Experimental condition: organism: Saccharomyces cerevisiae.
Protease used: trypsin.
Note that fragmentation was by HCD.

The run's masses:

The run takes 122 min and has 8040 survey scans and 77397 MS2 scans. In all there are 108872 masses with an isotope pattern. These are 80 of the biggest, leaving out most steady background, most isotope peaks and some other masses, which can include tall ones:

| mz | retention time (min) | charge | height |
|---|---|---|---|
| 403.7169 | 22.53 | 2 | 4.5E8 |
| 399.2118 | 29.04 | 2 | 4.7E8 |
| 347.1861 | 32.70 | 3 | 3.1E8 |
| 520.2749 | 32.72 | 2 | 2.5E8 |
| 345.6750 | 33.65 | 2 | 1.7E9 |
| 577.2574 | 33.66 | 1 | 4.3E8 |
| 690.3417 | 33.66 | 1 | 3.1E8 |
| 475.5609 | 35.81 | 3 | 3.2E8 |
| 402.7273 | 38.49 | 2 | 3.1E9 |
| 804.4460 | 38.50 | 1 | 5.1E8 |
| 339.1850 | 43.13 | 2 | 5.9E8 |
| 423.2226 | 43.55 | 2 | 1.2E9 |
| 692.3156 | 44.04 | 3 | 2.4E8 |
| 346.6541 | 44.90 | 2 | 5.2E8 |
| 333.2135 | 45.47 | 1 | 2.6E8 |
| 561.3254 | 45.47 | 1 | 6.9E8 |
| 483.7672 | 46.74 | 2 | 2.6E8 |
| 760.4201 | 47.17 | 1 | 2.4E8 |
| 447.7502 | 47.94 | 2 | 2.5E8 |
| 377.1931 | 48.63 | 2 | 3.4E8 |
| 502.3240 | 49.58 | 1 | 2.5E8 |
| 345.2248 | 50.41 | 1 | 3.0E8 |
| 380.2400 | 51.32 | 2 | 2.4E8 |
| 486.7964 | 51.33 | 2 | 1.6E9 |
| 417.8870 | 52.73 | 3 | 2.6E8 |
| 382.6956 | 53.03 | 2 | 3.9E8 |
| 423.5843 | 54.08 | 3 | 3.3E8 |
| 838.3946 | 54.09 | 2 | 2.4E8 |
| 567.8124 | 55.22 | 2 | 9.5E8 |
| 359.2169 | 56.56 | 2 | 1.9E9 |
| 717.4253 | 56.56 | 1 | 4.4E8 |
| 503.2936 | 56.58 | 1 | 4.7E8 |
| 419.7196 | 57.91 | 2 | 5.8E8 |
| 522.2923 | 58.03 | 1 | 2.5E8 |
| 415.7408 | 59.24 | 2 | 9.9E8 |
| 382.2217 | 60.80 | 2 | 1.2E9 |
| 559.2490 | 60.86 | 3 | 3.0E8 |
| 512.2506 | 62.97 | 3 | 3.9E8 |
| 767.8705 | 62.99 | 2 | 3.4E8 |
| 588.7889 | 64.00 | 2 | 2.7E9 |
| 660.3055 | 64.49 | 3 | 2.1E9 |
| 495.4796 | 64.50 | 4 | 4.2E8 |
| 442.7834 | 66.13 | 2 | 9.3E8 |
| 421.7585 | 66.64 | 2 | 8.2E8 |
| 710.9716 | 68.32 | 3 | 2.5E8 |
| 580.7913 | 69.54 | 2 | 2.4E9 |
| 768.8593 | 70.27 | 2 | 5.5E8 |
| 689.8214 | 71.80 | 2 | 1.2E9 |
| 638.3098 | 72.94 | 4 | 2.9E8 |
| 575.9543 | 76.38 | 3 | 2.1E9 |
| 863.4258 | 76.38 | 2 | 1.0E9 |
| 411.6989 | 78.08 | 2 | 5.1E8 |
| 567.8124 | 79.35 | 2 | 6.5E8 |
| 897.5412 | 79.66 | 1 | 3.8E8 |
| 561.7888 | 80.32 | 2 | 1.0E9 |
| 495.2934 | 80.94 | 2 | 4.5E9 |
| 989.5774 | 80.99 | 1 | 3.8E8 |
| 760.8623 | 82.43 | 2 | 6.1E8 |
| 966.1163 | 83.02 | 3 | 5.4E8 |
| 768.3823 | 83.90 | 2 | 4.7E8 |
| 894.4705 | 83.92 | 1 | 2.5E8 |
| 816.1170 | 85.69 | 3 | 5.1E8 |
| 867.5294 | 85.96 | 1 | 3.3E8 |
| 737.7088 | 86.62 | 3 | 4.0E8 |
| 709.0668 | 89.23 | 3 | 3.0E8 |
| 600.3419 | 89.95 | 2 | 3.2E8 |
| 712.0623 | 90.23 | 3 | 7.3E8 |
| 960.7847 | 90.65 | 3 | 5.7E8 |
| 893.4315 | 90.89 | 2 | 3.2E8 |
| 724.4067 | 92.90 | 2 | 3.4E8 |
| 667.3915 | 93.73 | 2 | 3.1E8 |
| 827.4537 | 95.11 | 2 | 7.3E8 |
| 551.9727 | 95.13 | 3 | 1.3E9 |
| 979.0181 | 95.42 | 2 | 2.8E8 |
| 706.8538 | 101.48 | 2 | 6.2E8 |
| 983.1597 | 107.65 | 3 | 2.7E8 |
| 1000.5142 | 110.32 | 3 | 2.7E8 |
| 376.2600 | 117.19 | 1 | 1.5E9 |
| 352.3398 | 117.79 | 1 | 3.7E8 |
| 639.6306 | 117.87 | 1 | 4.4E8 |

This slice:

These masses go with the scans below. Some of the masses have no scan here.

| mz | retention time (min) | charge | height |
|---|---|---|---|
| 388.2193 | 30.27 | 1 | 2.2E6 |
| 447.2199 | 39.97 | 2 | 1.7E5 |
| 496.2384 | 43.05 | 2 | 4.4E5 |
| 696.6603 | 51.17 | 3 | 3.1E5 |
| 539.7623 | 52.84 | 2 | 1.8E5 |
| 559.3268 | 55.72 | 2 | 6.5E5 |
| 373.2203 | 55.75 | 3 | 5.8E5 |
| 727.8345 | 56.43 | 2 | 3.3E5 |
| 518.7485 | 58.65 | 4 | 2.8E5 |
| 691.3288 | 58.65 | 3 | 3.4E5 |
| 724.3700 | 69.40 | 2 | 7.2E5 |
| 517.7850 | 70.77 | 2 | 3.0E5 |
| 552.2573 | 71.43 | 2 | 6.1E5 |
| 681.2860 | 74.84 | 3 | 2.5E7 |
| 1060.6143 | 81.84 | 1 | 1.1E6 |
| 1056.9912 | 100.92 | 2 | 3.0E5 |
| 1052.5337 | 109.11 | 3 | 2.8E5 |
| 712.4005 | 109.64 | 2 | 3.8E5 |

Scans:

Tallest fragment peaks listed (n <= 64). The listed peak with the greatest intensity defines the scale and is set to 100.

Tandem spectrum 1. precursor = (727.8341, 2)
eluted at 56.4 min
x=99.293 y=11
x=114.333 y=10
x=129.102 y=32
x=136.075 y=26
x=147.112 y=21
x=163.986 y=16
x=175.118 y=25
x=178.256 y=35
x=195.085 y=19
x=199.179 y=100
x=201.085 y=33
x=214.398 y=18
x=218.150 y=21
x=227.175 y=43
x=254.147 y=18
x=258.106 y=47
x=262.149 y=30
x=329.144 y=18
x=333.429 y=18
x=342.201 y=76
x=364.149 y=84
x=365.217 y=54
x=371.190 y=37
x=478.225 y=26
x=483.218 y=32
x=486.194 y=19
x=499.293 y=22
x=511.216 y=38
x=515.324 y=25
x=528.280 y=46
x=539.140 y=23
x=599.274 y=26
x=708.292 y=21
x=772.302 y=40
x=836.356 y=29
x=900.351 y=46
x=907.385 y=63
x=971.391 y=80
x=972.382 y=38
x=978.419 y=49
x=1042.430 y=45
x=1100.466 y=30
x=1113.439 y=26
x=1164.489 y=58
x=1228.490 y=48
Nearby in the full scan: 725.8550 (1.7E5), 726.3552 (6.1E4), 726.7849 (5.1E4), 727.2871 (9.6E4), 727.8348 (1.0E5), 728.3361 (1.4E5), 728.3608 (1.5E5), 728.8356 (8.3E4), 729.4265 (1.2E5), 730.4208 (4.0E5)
Assignment: LLDAAAQM(ox)M(ox)SESR
ID confidence: 99%
Peaks accounted for: 175.118 = y1 | 262.149 = y2 | 478.225 = y4 | 772.302 = y6 | 900.351 = y7 | 971.391 = y8 | 486.194 = y8^2+ | 1042.430 = y9 | 1228.490 = y11 | 227.175 = b2 | 342.201 = b3 | 708.292 = y6-CH4SO | 836.356 = y7-CH4SO | 907.385 = y8-CH4SO | 1164.489 = y11-CH4SO | 199.179 = a2 | 258.106 = DAA internal | 329.144 = DAAA internal | 371.190 = LDAA internal

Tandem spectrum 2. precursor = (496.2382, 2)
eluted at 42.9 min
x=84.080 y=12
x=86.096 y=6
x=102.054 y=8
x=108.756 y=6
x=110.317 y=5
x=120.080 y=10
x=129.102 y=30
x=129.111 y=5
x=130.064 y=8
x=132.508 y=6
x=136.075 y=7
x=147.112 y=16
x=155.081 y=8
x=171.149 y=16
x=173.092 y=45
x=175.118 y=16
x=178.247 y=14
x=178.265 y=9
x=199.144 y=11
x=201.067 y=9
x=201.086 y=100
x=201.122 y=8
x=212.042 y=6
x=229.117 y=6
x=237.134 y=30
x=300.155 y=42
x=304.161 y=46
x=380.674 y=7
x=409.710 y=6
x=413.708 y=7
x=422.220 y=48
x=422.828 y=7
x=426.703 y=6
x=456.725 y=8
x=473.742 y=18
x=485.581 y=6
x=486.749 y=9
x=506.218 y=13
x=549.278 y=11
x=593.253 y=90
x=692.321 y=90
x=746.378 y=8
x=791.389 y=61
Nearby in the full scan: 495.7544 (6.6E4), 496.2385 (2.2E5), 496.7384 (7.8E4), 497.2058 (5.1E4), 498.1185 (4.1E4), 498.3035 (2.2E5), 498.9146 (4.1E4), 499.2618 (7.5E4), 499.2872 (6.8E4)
Assignment: AEVVSSDER
ID confidence: 99%
Peaks accounted for: 175.118 = y1 | 304.161 = y2 | 506.218 = y4 | 593.253 = y5 | 692.321 = y6 | 791.389 = y7 | 201.086 = b2 | 300.155 = b3 | 173.092 = a2 | 171.149 = VV-CO internal | 199.144 = VV internal | 201.122 = EV-CO internal | 229.117 = EV internal | 102.054 = immonium E

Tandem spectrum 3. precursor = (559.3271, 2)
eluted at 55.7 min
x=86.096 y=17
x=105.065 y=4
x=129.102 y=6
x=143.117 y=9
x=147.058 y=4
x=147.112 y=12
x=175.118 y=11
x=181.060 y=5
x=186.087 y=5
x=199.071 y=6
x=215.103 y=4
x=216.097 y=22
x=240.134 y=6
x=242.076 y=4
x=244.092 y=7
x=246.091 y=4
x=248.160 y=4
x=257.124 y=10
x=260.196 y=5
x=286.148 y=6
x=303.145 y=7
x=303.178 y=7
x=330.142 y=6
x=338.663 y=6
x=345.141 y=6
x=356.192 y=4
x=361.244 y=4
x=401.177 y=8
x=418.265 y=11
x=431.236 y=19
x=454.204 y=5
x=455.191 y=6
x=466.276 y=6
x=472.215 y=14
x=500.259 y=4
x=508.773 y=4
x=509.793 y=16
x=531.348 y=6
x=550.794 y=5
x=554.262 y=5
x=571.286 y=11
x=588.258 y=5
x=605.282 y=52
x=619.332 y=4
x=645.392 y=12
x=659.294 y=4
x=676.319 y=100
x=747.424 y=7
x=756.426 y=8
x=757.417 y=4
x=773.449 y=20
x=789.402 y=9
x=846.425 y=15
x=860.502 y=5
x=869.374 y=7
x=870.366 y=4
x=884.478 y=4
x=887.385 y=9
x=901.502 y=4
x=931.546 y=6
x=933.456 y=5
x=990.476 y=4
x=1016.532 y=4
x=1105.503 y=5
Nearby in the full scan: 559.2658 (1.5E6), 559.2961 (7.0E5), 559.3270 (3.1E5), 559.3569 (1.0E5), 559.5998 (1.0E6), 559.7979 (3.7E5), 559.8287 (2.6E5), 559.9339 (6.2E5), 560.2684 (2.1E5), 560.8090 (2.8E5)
Assignment: VSALKEEITK
ID confidence: 90%
Peaks accounted for: 147.112 = y1 | 248.160 = y2 | 361.244 = y3 | 619.332 = y5 | 747.424 = y6 | 860.502 = y7 | 931.546 = y8 | 466.276 = y8^2+ | 509.793 = y9^2+ | 129.102 = y1-H2O | 240.134 = b3-H2O | 86.096 = immonium L/I

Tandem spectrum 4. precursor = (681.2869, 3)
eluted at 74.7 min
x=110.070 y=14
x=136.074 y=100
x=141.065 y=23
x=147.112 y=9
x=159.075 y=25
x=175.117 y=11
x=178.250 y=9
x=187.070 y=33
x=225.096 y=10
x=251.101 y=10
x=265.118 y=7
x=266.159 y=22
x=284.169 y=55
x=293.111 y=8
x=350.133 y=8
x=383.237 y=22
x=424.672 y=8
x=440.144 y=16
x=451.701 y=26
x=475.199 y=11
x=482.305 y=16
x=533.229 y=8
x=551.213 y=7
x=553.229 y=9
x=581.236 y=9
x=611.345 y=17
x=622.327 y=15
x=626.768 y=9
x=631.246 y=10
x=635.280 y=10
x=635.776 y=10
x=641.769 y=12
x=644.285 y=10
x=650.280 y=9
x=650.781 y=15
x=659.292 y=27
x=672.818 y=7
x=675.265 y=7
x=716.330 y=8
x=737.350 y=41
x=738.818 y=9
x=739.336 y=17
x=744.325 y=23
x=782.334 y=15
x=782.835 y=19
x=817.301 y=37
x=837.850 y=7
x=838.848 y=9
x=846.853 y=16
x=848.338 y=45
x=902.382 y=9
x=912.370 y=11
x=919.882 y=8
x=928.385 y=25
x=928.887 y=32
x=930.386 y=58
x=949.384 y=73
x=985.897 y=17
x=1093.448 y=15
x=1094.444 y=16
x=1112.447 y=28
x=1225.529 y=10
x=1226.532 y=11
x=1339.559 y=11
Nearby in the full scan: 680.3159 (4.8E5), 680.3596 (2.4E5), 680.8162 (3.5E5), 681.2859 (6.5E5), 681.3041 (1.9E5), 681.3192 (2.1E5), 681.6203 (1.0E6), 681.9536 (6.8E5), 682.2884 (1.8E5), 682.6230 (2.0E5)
Assignment: none found

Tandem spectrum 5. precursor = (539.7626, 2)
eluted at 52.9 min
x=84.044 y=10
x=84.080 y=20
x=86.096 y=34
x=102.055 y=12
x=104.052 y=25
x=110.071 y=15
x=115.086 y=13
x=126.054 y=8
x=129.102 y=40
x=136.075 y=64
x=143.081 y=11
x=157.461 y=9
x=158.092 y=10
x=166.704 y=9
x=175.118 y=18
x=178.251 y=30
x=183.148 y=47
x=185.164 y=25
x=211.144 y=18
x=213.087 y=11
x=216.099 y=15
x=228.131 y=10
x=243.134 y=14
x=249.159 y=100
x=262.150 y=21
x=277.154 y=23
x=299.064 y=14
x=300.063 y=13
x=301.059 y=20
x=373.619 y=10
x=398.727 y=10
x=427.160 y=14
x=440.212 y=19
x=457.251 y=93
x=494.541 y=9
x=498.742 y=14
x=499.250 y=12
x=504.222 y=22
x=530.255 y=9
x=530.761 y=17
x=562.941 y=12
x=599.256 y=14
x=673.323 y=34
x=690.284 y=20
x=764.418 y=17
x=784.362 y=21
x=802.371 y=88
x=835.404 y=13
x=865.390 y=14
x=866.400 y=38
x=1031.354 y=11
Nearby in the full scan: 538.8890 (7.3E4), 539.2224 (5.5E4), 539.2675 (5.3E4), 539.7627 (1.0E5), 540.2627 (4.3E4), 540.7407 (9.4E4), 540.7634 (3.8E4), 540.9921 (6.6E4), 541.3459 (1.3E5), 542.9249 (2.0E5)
Assignment: YIETDPANR
ID confidence: 70%
Peaks accounted for: 175.118 = y1 | 457.251 = y4 | 673.323 = y6 | 802.371 = y7 | 277.154 = b2 | 158.092 = y1-NH3 | 784.362 = y7-H2O | 249.159 = a2 | 213.087 = DP internal | 243.134 = IE internal | 84.044 = immonium E-H2O | 86.096 = immonium L/I | 102.055 = immonium E | 136.075 = immonium Y

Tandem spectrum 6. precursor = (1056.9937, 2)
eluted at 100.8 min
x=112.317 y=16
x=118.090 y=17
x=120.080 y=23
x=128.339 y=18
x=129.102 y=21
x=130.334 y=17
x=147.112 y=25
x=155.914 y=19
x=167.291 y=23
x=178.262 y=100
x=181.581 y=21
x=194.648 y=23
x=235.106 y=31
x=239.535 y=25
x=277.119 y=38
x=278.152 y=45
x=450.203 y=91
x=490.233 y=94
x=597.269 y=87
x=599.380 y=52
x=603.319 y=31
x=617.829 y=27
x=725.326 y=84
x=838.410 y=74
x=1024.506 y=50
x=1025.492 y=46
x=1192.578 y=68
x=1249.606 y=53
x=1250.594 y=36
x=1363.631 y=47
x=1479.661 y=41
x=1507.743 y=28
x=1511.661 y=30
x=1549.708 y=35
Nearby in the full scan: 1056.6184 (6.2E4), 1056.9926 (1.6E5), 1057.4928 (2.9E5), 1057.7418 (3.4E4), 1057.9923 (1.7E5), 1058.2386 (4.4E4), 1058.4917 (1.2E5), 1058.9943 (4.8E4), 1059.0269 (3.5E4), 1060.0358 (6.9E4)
Assignment: ISSFEADNGPAWLQFC[+71.0371]EK
ID confidence: 90%
Peaks accounted for: 147.112 = y1 | 450.203 = y3 | 597.269 = y4 | 725.326 = y5 | 838.410 = y6 | 1192.578 = y9 | 1249.606 = y10 | 1363.631 = y11 | 1549.708 = y13 | 129.102 = y1-H2O | 235.106 = SF internal | 277.119 = FE internal | 120.080 = immonium F

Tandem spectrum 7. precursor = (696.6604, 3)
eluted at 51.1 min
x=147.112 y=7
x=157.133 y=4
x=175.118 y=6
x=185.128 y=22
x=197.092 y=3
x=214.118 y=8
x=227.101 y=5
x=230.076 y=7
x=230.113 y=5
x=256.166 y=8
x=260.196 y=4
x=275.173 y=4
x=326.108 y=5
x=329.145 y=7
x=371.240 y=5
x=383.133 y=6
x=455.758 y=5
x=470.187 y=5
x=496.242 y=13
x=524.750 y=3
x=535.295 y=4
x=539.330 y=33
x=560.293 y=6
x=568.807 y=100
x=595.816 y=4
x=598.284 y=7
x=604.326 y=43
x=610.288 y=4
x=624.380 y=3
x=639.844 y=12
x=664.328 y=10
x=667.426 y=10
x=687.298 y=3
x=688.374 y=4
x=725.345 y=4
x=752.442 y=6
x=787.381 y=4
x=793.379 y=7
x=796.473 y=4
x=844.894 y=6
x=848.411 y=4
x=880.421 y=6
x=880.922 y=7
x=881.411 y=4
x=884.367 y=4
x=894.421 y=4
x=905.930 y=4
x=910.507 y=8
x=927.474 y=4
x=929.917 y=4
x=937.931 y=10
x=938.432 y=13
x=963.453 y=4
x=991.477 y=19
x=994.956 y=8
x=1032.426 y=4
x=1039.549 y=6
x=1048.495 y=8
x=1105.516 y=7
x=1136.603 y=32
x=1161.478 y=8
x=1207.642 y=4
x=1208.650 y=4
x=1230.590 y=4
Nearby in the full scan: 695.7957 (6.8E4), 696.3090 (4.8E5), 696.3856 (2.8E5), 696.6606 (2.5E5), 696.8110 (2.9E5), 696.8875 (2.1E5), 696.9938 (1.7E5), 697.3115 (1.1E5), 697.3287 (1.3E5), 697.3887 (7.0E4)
Assignment: VNDADNTKEDSM(ox)GANHILK
ID confidence: 90%
Peaks accounted for: 147.112 = y1 | 260.196 = y2 | 624.380 = y5 | 752.442 = y7 | 1230.590 = y11 | 787.381 = y14^2+ | 844.894 = y15^2+ | 880.421 = y16^2+ | 937.931 = y17^2+ | 994.956 = y18^2+ | 214.118 = b2 | 329.145 = b3 | 848.411 = y16-CH4SO^2+ | 905.930 = y17-CH4SO^2+ | 197.092 = b2-NH3 | 880.922 = y16^2+ isotope | 938.432 = y17^2+ isotope
Likely also present: GDGGGGPTEEM(ox)LQK (2+), giving 230.076 = b3 | 275.173 = y2 | 664.328 = y5 | 793.379 = y6 | 894.421 = y7 | 991.477 = y8 | 1048.495 = y9 | 1105.516 = y10

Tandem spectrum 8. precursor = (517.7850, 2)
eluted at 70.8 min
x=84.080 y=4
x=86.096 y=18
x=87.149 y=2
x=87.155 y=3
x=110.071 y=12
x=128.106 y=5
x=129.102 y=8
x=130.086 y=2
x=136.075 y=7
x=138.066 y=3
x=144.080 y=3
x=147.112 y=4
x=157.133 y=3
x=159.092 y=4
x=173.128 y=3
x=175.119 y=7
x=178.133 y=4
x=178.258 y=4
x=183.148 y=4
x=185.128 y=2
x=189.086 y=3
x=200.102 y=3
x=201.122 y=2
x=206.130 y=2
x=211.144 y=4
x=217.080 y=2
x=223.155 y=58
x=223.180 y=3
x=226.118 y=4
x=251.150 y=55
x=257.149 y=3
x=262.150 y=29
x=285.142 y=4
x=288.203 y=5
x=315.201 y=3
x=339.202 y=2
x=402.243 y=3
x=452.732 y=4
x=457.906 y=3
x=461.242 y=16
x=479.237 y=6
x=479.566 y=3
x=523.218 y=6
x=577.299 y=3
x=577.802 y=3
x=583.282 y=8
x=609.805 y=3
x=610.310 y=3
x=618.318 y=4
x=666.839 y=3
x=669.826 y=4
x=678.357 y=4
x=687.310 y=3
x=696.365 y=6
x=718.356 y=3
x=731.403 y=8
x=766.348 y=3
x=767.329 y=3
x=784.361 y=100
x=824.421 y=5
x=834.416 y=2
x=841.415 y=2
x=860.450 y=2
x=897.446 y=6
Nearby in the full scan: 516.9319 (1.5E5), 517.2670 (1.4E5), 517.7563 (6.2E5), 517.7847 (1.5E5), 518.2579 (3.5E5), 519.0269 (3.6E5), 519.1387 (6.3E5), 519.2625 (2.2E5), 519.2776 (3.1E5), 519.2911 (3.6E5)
Assignment: LPQIGYTSR
ID confidence: 99%
Peaks accounted for: 175.119 = y1 | 262.150 = y2 | 583.282 = y5 | 696.365 = y6 | 824.421 = y7 | 461.242 = y8^2+ | 211.144 = b2 | 339.202 = b3 | 860.450 = b8 | 678.357 = y6-H2O | 452.732 = y8-NH3^2+ | 183.148 = a2 | 86.096 = immonium L/I | 136.075 = immonium Y

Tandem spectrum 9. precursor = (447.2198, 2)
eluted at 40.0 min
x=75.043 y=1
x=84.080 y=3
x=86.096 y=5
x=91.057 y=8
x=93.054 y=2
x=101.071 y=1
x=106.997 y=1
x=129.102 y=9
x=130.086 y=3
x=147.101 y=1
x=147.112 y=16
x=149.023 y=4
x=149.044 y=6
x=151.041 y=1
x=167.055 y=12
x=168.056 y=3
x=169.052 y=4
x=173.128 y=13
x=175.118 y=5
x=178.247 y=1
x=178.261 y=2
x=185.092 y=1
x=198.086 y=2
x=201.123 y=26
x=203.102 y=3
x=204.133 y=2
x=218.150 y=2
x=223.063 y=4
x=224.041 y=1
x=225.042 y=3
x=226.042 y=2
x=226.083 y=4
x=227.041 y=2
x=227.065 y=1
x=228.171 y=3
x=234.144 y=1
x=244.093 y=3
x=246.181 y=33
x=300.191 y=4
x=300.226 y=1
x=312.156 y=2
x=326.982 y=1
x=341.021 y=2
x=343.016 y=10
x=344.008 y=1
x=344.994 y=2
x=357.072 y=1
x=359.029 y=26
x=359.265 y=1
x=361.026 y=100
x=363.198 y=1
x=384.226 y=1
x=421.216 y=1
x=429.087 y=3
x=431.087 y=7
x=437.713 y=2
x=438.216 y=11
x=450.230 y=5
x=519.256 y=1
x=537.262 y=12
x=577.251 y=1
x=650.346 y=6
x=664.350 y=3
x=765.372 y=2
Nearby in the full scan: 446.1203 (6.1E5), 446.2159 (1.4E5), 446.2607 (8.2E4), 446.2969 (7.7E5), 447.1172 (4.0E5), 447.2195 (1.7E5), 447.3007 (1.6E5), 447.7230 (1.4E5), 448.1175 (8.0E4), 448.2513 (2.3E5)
Assignment: QDISSSTR
ID confidence: 90%
Peaks accounted for: 175.118 = y1 | 363.198 = y3 | 450.230 = y4 | 537.262 = y5 | 650.346 = y6 | 765.372 = y7 | 244.093 = b2 | 519.256 = y5-H2O | 226.083 = b2-H2O | 227.065 = b2-NH3 | 101.071 = a1 | 438.216 = precursor-H2O^2+ | 86.096 = immonium L/I

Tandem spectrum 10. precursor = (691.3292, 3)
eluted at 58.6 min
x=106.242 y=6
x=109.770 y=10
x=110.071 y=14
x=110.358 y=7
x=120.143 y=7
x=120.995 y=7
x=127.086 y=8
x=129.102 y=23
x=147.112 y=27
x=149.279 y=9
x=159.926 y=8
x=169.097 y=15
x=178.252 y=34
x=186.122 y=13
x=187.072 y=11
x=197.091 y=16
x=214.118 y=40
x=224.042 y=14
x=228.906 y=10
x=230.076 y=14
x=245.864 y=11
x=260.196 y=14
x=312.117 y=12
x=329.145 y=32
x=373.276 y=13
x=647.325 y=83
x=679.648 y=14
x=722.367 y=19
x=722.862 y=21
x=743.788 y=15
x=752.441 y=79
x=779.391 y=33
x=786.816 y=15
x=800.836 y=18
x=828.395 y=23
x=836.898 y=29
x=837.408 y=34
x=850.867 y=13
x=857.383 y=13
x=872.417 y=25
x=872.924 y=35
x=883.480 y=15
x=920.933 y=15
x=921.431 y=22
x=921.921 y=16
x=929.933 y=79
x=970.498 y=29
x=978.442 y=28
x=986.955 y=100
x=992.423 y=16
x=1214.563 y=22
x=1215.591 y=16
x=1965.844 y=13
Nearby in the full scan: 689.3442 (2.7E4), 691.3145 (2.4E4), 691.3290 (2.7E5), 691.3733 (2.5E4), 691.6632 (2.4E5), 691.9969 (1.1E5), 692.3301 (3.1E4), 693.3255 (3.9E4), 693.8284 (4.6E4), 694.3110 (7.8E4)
Relative to scan 7, the neutral mass is about 15.99 Da lighter. Shared peaks include scan 7's b2, b3, y1, y2 and y7. Moved by the same mass, divided by the ion's charge: scan 7's y14^2+ to 779.391, y15^2+ to 836.898, y16^2+ to 872.417, y17^2+ to 929.933, y18^2+ to 986.955.
Assignment: VNDADNTKEDSMGANHILK
ID confidence: 99%
Peaks accounted for: 147.112 = y1 | 260.196 = y2 | 373.276 = y3 | 752.441 = y7 | 883.480 = y8 | 722.367 = y13^2+ | 779.391 = y14^2+ | 836.898 = y15^2+ | 872.417 = y16^2+ | 929.933 = y17^2+ | 986.955 = y18^2+ | 214.118 = b2 | 329.145 = b3 | 129.102 = y1-H2O | 828.395 = y15-NH3^2+ | 920.933 = y17-H2O^2+ | 978.442 = y18-NH3^2+ | 197.091 = b2-NH3 | 312.117 = b3-NH3 | 186.122 = a2 | 187.072 = DA internal | 230.076 = ND internal | 110.071 = immonium H | 872.924 = y16^2+ isotope | 921.431 = y17-H2O^2+ isotope

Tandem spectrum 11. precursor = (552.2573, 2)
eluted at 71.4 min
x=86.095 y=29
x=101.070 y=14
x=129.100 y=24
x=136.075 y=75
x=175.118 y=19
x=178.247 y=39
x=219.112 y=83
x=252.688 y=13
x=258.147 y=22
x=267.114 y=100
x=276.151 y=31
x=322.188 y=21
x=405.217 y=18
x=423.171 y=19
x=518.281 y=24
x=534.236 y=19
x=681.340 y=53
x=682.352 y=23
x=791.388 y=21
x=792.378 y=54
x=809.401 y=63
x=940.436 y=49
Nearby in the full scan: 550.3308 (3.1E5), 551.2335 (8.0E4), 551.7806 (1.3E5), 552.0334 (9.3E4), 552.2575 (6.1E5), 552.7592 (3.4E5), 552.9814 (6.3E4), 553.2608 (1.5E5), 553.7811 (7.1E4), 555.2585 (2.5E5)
Assignment: YMQYLEEK
ID confidence: 99%
Peaks accounted for: 276.151 = y2 | 518.281 = y4 | 681.340 = y5 | 809.401 = y6 | 940.436 = y7 | 423.171 = b3 | 129.100 = y1-H2O | 258.147 = y2-H2O | 791.388 = y6-H2O | 792.378 = y6-NH3 | 267.114 = a2 | 86.095 = immonium L/I | 101.070 = immonium Q | 136.075 = immonium Y

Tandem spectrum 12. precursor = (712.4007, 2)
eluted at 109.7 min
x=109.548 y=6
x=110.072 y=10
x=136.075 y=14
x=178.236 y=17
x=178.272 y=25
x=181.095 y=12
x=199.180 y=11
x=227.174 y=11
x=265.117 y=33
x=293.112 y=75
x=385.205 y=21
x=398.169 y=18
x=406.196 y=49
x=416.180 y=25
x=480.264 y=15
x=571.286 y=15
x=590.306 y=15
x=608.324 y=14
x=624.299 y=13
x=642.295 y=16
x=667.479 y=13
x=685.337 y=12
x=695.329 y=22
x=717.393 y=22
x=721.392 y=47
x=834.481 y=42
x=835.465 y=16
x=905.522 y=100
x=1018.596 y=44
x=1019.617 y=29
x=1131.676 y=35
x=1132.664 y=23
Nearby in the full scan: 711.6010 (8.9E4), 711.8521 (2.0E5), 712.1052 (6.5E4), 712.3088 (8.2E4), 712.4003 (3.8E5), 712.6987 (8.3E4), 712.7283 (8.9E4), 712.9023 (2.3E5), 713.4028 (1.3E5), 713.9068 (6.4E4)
Assignment: YELIALLQTFGR
ID confidence: 99%
Peaks accounted for: 480.264 = y4 | 608.324 = y5 | 721.392 = y6 | 834.481 = y7 | 905.522 = y8 | 1018.596 = y9 | 1131.676 = y10 | 293.112 = b2 | 406.196 = b3 | 590.306 = y5-H2O | 265.117 = a2 | 199.180 = LI-CO internal | 227.174 = LI internal | 136.075 = immonium Y

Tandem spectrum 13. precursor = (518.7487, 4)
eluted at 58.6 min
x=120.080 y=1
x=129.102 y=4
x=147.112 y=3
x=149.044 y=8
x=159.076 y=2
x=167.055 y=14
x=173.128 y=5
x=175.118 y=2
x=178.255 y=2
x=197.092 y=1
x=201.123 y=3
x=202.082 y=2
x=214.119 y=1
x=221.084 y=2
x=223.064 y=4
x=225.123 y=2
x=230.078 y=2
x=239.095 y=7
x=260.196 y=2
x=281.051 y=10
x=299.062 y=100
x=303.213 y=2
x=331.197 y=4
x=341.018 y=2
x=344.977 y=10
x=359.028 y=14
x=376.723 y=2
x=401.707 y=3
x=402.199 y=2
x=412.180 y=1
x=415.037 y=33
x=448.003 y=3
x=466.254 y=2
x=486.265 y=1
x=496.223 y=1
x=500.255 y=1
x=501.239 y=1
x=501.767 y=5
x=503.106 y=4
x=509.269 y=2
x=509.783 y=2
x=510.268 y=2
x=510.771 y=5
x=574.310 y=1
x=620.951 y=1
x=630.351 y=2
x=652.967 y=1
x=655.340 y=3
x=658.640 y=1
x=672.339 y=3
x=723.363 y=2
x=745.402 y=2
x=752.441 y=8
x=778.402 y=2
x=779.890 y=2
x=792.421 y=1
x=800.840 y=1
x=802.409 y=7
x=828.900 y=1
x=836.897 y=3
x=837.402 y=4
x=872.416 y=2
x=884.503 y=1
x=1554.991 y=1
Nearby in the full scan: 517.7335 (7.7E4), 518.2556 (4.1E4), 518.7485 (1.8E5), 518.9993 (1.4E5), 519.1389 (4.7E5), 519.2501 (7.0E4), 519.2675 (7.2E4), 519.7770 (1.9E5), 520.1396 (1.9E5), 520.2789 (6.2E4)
Same neutral mass as scan 10, at another charge and at about the same time. The peaks in common include scan 10's b2, y1, y2, y7, y15^2+ and y16^2+.
Assignment: VNDADNTKEDSMGANHILK
ID confidence: 90%
Peaks accounted for: 147.112 = y1 | 260.196 = y2 | 752.441 = y7 | 376.723 = y7^2+ | 836.897 = y15^2+ | 872.416 = y16^2+ | 214.119 = b2 | 129.102 = y1-H2O | 197.092 = b2-NH3 | 837.402 = y15^2+ isotope

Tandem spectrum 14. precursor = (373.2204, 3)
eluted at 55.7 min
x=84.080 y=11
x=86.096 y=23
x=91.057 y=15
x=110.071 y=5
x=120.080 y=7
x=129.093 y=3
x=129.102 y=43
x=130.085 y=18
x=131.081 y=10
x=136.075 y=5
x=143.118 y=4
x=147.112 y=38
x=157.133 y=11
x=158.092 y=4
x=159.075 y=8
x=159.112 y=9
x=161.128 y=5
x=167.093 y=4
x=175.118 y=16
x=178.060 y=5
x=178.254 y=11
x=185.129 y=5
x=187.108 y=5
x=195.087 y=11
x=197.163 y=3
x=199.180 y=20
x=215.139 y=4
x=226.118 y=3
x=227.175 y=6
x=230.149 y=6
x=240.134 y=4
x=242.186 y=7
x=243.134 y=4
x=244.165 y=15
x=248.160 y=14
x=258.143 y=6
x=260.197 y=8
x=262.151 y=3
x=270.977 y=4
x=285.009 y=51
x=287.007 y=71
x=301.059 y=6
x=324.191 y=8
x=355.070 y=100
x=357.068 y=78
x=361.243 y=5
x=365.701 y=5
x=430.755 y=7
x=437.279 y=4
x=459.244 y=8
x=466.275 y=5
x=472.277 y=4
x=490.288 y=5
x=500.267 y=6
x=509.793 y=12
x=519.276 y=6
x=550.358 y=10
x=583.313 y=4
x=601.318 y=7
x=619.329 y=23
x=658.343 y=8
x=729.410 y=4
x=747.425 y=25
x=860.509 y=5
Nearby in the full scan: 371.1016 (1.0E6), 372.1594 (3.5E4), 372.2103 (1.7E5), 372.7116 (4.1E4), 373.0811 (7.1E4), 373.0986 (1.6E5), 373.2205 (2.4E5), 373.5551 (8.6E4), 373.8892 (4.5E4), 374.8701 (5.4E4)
Same neutral mass as scan 3, in a different charge state and at about the same time. Recurring here: scan 3's y1, y2, y3, y5, y6, y7, y8^2+ and y9^2+.
Assignment: VSALKEEITK
ID confidence: 99%
Peaks accounted for: 147.112 = y1 | 248.160 = y2 | 361.243 = y3 | 490.288 = y4 | 619.329 = y5 | 747.425 = y6 | 860.509 = y7 | 430.755 = y7^2+ | 466.275 = y8^2+ | 509.793 = y9^2+ | 187.108 = b2 | 258.143 = b3 | 129.102 = y1-H2O | 130.085 = y1-NH3 | 472.277 = y4-H2O | 601.318 = y5-H2O | 729.410 = y6-H2O | 365.701 = y6-NH3^2+ | 240.134 = b3-H2O | 159.112 = a2 | 230.149 = a3 | 500.267 = LKEE internal | 84.080 = immonium K-NH3 | 86.096 = immonium L/I

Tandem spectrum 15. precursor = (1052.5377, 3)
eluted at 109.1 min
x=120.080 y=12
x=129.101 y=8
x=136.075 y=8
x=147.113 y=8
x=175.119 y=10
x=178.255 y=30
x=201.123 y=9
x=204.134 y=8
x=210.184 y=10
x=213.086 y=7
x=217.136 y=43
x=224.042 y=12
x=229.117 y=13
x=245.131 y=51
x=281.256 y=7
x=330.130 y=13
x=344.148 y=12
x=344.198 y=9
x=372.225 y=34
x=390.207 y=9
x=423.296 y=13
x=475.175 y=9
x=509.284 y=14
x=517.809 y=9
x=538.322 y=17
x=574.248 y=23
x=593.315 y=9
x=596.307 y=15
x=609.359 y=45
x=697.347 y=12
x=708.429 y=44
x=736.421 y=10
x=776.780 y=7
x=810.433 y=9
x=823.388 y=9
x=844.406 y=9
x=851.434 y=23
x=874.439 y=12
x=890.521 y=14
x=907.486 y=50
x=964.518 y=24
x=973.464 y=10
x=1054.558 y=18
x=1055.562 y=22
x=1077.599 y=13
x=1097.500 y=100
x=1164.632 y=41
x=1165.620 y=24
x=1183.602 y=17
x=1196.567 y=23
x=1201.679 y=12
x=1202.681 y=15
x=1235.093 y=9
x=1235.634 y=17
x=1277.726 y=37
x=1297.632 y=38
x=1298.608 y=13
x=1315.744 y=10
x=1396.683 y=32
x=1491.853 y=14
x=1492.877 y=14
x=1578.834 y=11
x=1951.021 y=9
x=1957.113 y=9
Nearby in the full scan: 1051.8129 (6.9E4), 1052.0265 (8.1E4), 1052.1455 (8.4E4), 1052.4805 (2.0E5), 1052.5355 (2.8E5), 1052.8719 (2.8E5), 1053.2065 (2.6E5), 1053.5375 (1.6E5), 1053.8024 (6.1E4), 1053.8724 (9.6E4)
Assignment: MLVDDIGDFTVTNDGATILSLLDVQHPAGK
ID confidence: 90%
Peaks accounted for: 147.113 = y1 | 204.134 = y2 | 372.225 = y4 | 509.284 = y5 | 736.421 = y7 | 851.434 = y8 | 964.518 = y9 | 1077.599 = y10 | 1164.632 = y11 | 1277.726 = y12 | 1491.853 = y14 | 245.131 = b2 | 344.198 = b3 | 574.248 = b5 | 129.101 = y1-H2O | 217.136 = a2 | 330.130 = VDD internal | 120.080 = immonium F

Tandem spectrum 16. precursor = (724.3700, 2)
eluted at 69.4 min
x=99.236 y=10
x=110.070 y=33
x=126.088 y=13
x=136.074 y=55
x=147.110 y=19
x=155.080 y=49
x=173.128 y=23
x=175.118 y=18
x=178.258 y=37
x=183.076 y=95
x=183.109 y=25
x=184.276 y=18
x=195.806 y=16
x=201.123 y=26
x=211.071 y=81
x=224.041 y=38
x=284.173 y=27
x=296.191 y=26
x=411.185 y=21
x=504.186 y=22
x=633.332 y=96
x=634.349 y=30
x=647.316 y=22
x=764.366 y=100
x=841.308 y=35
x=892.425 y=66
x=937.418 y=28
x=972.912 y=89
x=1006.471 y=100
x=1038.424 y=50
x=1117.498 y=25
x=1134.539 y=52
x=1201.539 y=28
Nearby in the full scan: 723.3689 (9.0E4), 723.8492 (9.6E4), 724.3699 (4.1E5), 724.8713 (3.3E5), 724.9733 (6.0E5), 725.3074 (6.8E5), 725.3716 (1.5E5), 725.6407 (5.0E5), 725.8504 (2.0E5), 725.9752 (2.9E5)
Assignment: LSLQNQMGTNSVR
ID confidence: 99%
Peaks accounted for: 175.118 = y1 | 633.332 = y6 | 764.366 = y7 | 892.425 = y8 | 1006.471 = y9 | 1134.539 = y10 | 201.123 = b2 | 1117.498 = y10-NH3 | 296.191 = b3-H2O | 173.128 = a2

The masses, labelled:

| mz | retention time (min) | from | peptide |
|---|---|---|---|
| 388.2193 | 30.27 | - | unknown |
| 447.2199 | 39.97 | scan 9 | QDISSSTR |
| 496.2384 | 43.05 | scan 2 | AEVVSSDER |
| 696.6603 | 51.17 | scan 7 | VNDADNTKEDSM(ox)GANHILK |
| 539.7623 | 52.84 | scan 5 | YIETDPANR (uncertain) |
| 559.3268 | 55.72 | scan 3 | VSALKEEITK |
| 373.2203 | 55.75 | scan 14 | VSALKEEITK |
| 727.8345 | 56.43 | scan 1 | LLDAAAQM(ox)M(ox)SESR |
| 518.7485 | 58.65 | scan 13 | VNDADNTKEDSMGANHILK |
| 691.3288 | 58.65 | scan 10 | VNDADNTKEDSMGANHILK |
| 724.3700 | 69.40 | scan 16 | LSLQNQMGTNSVR |
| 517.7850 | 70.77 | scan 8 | LPQIGYTSR |
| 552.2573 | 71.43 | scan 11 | YMQYLEEK |
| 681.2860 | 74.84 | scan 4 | unknown |
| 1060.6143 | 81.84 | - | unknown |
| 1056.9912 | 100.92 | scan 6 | ISSFEADNGPAWLQFC[+71.0371]EK |
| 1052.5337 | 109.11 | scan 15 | MLVDDIGDFTVTNDGATILSLLDVQHPAGK |
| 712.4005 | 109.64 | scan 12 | YELIALLQTFGR |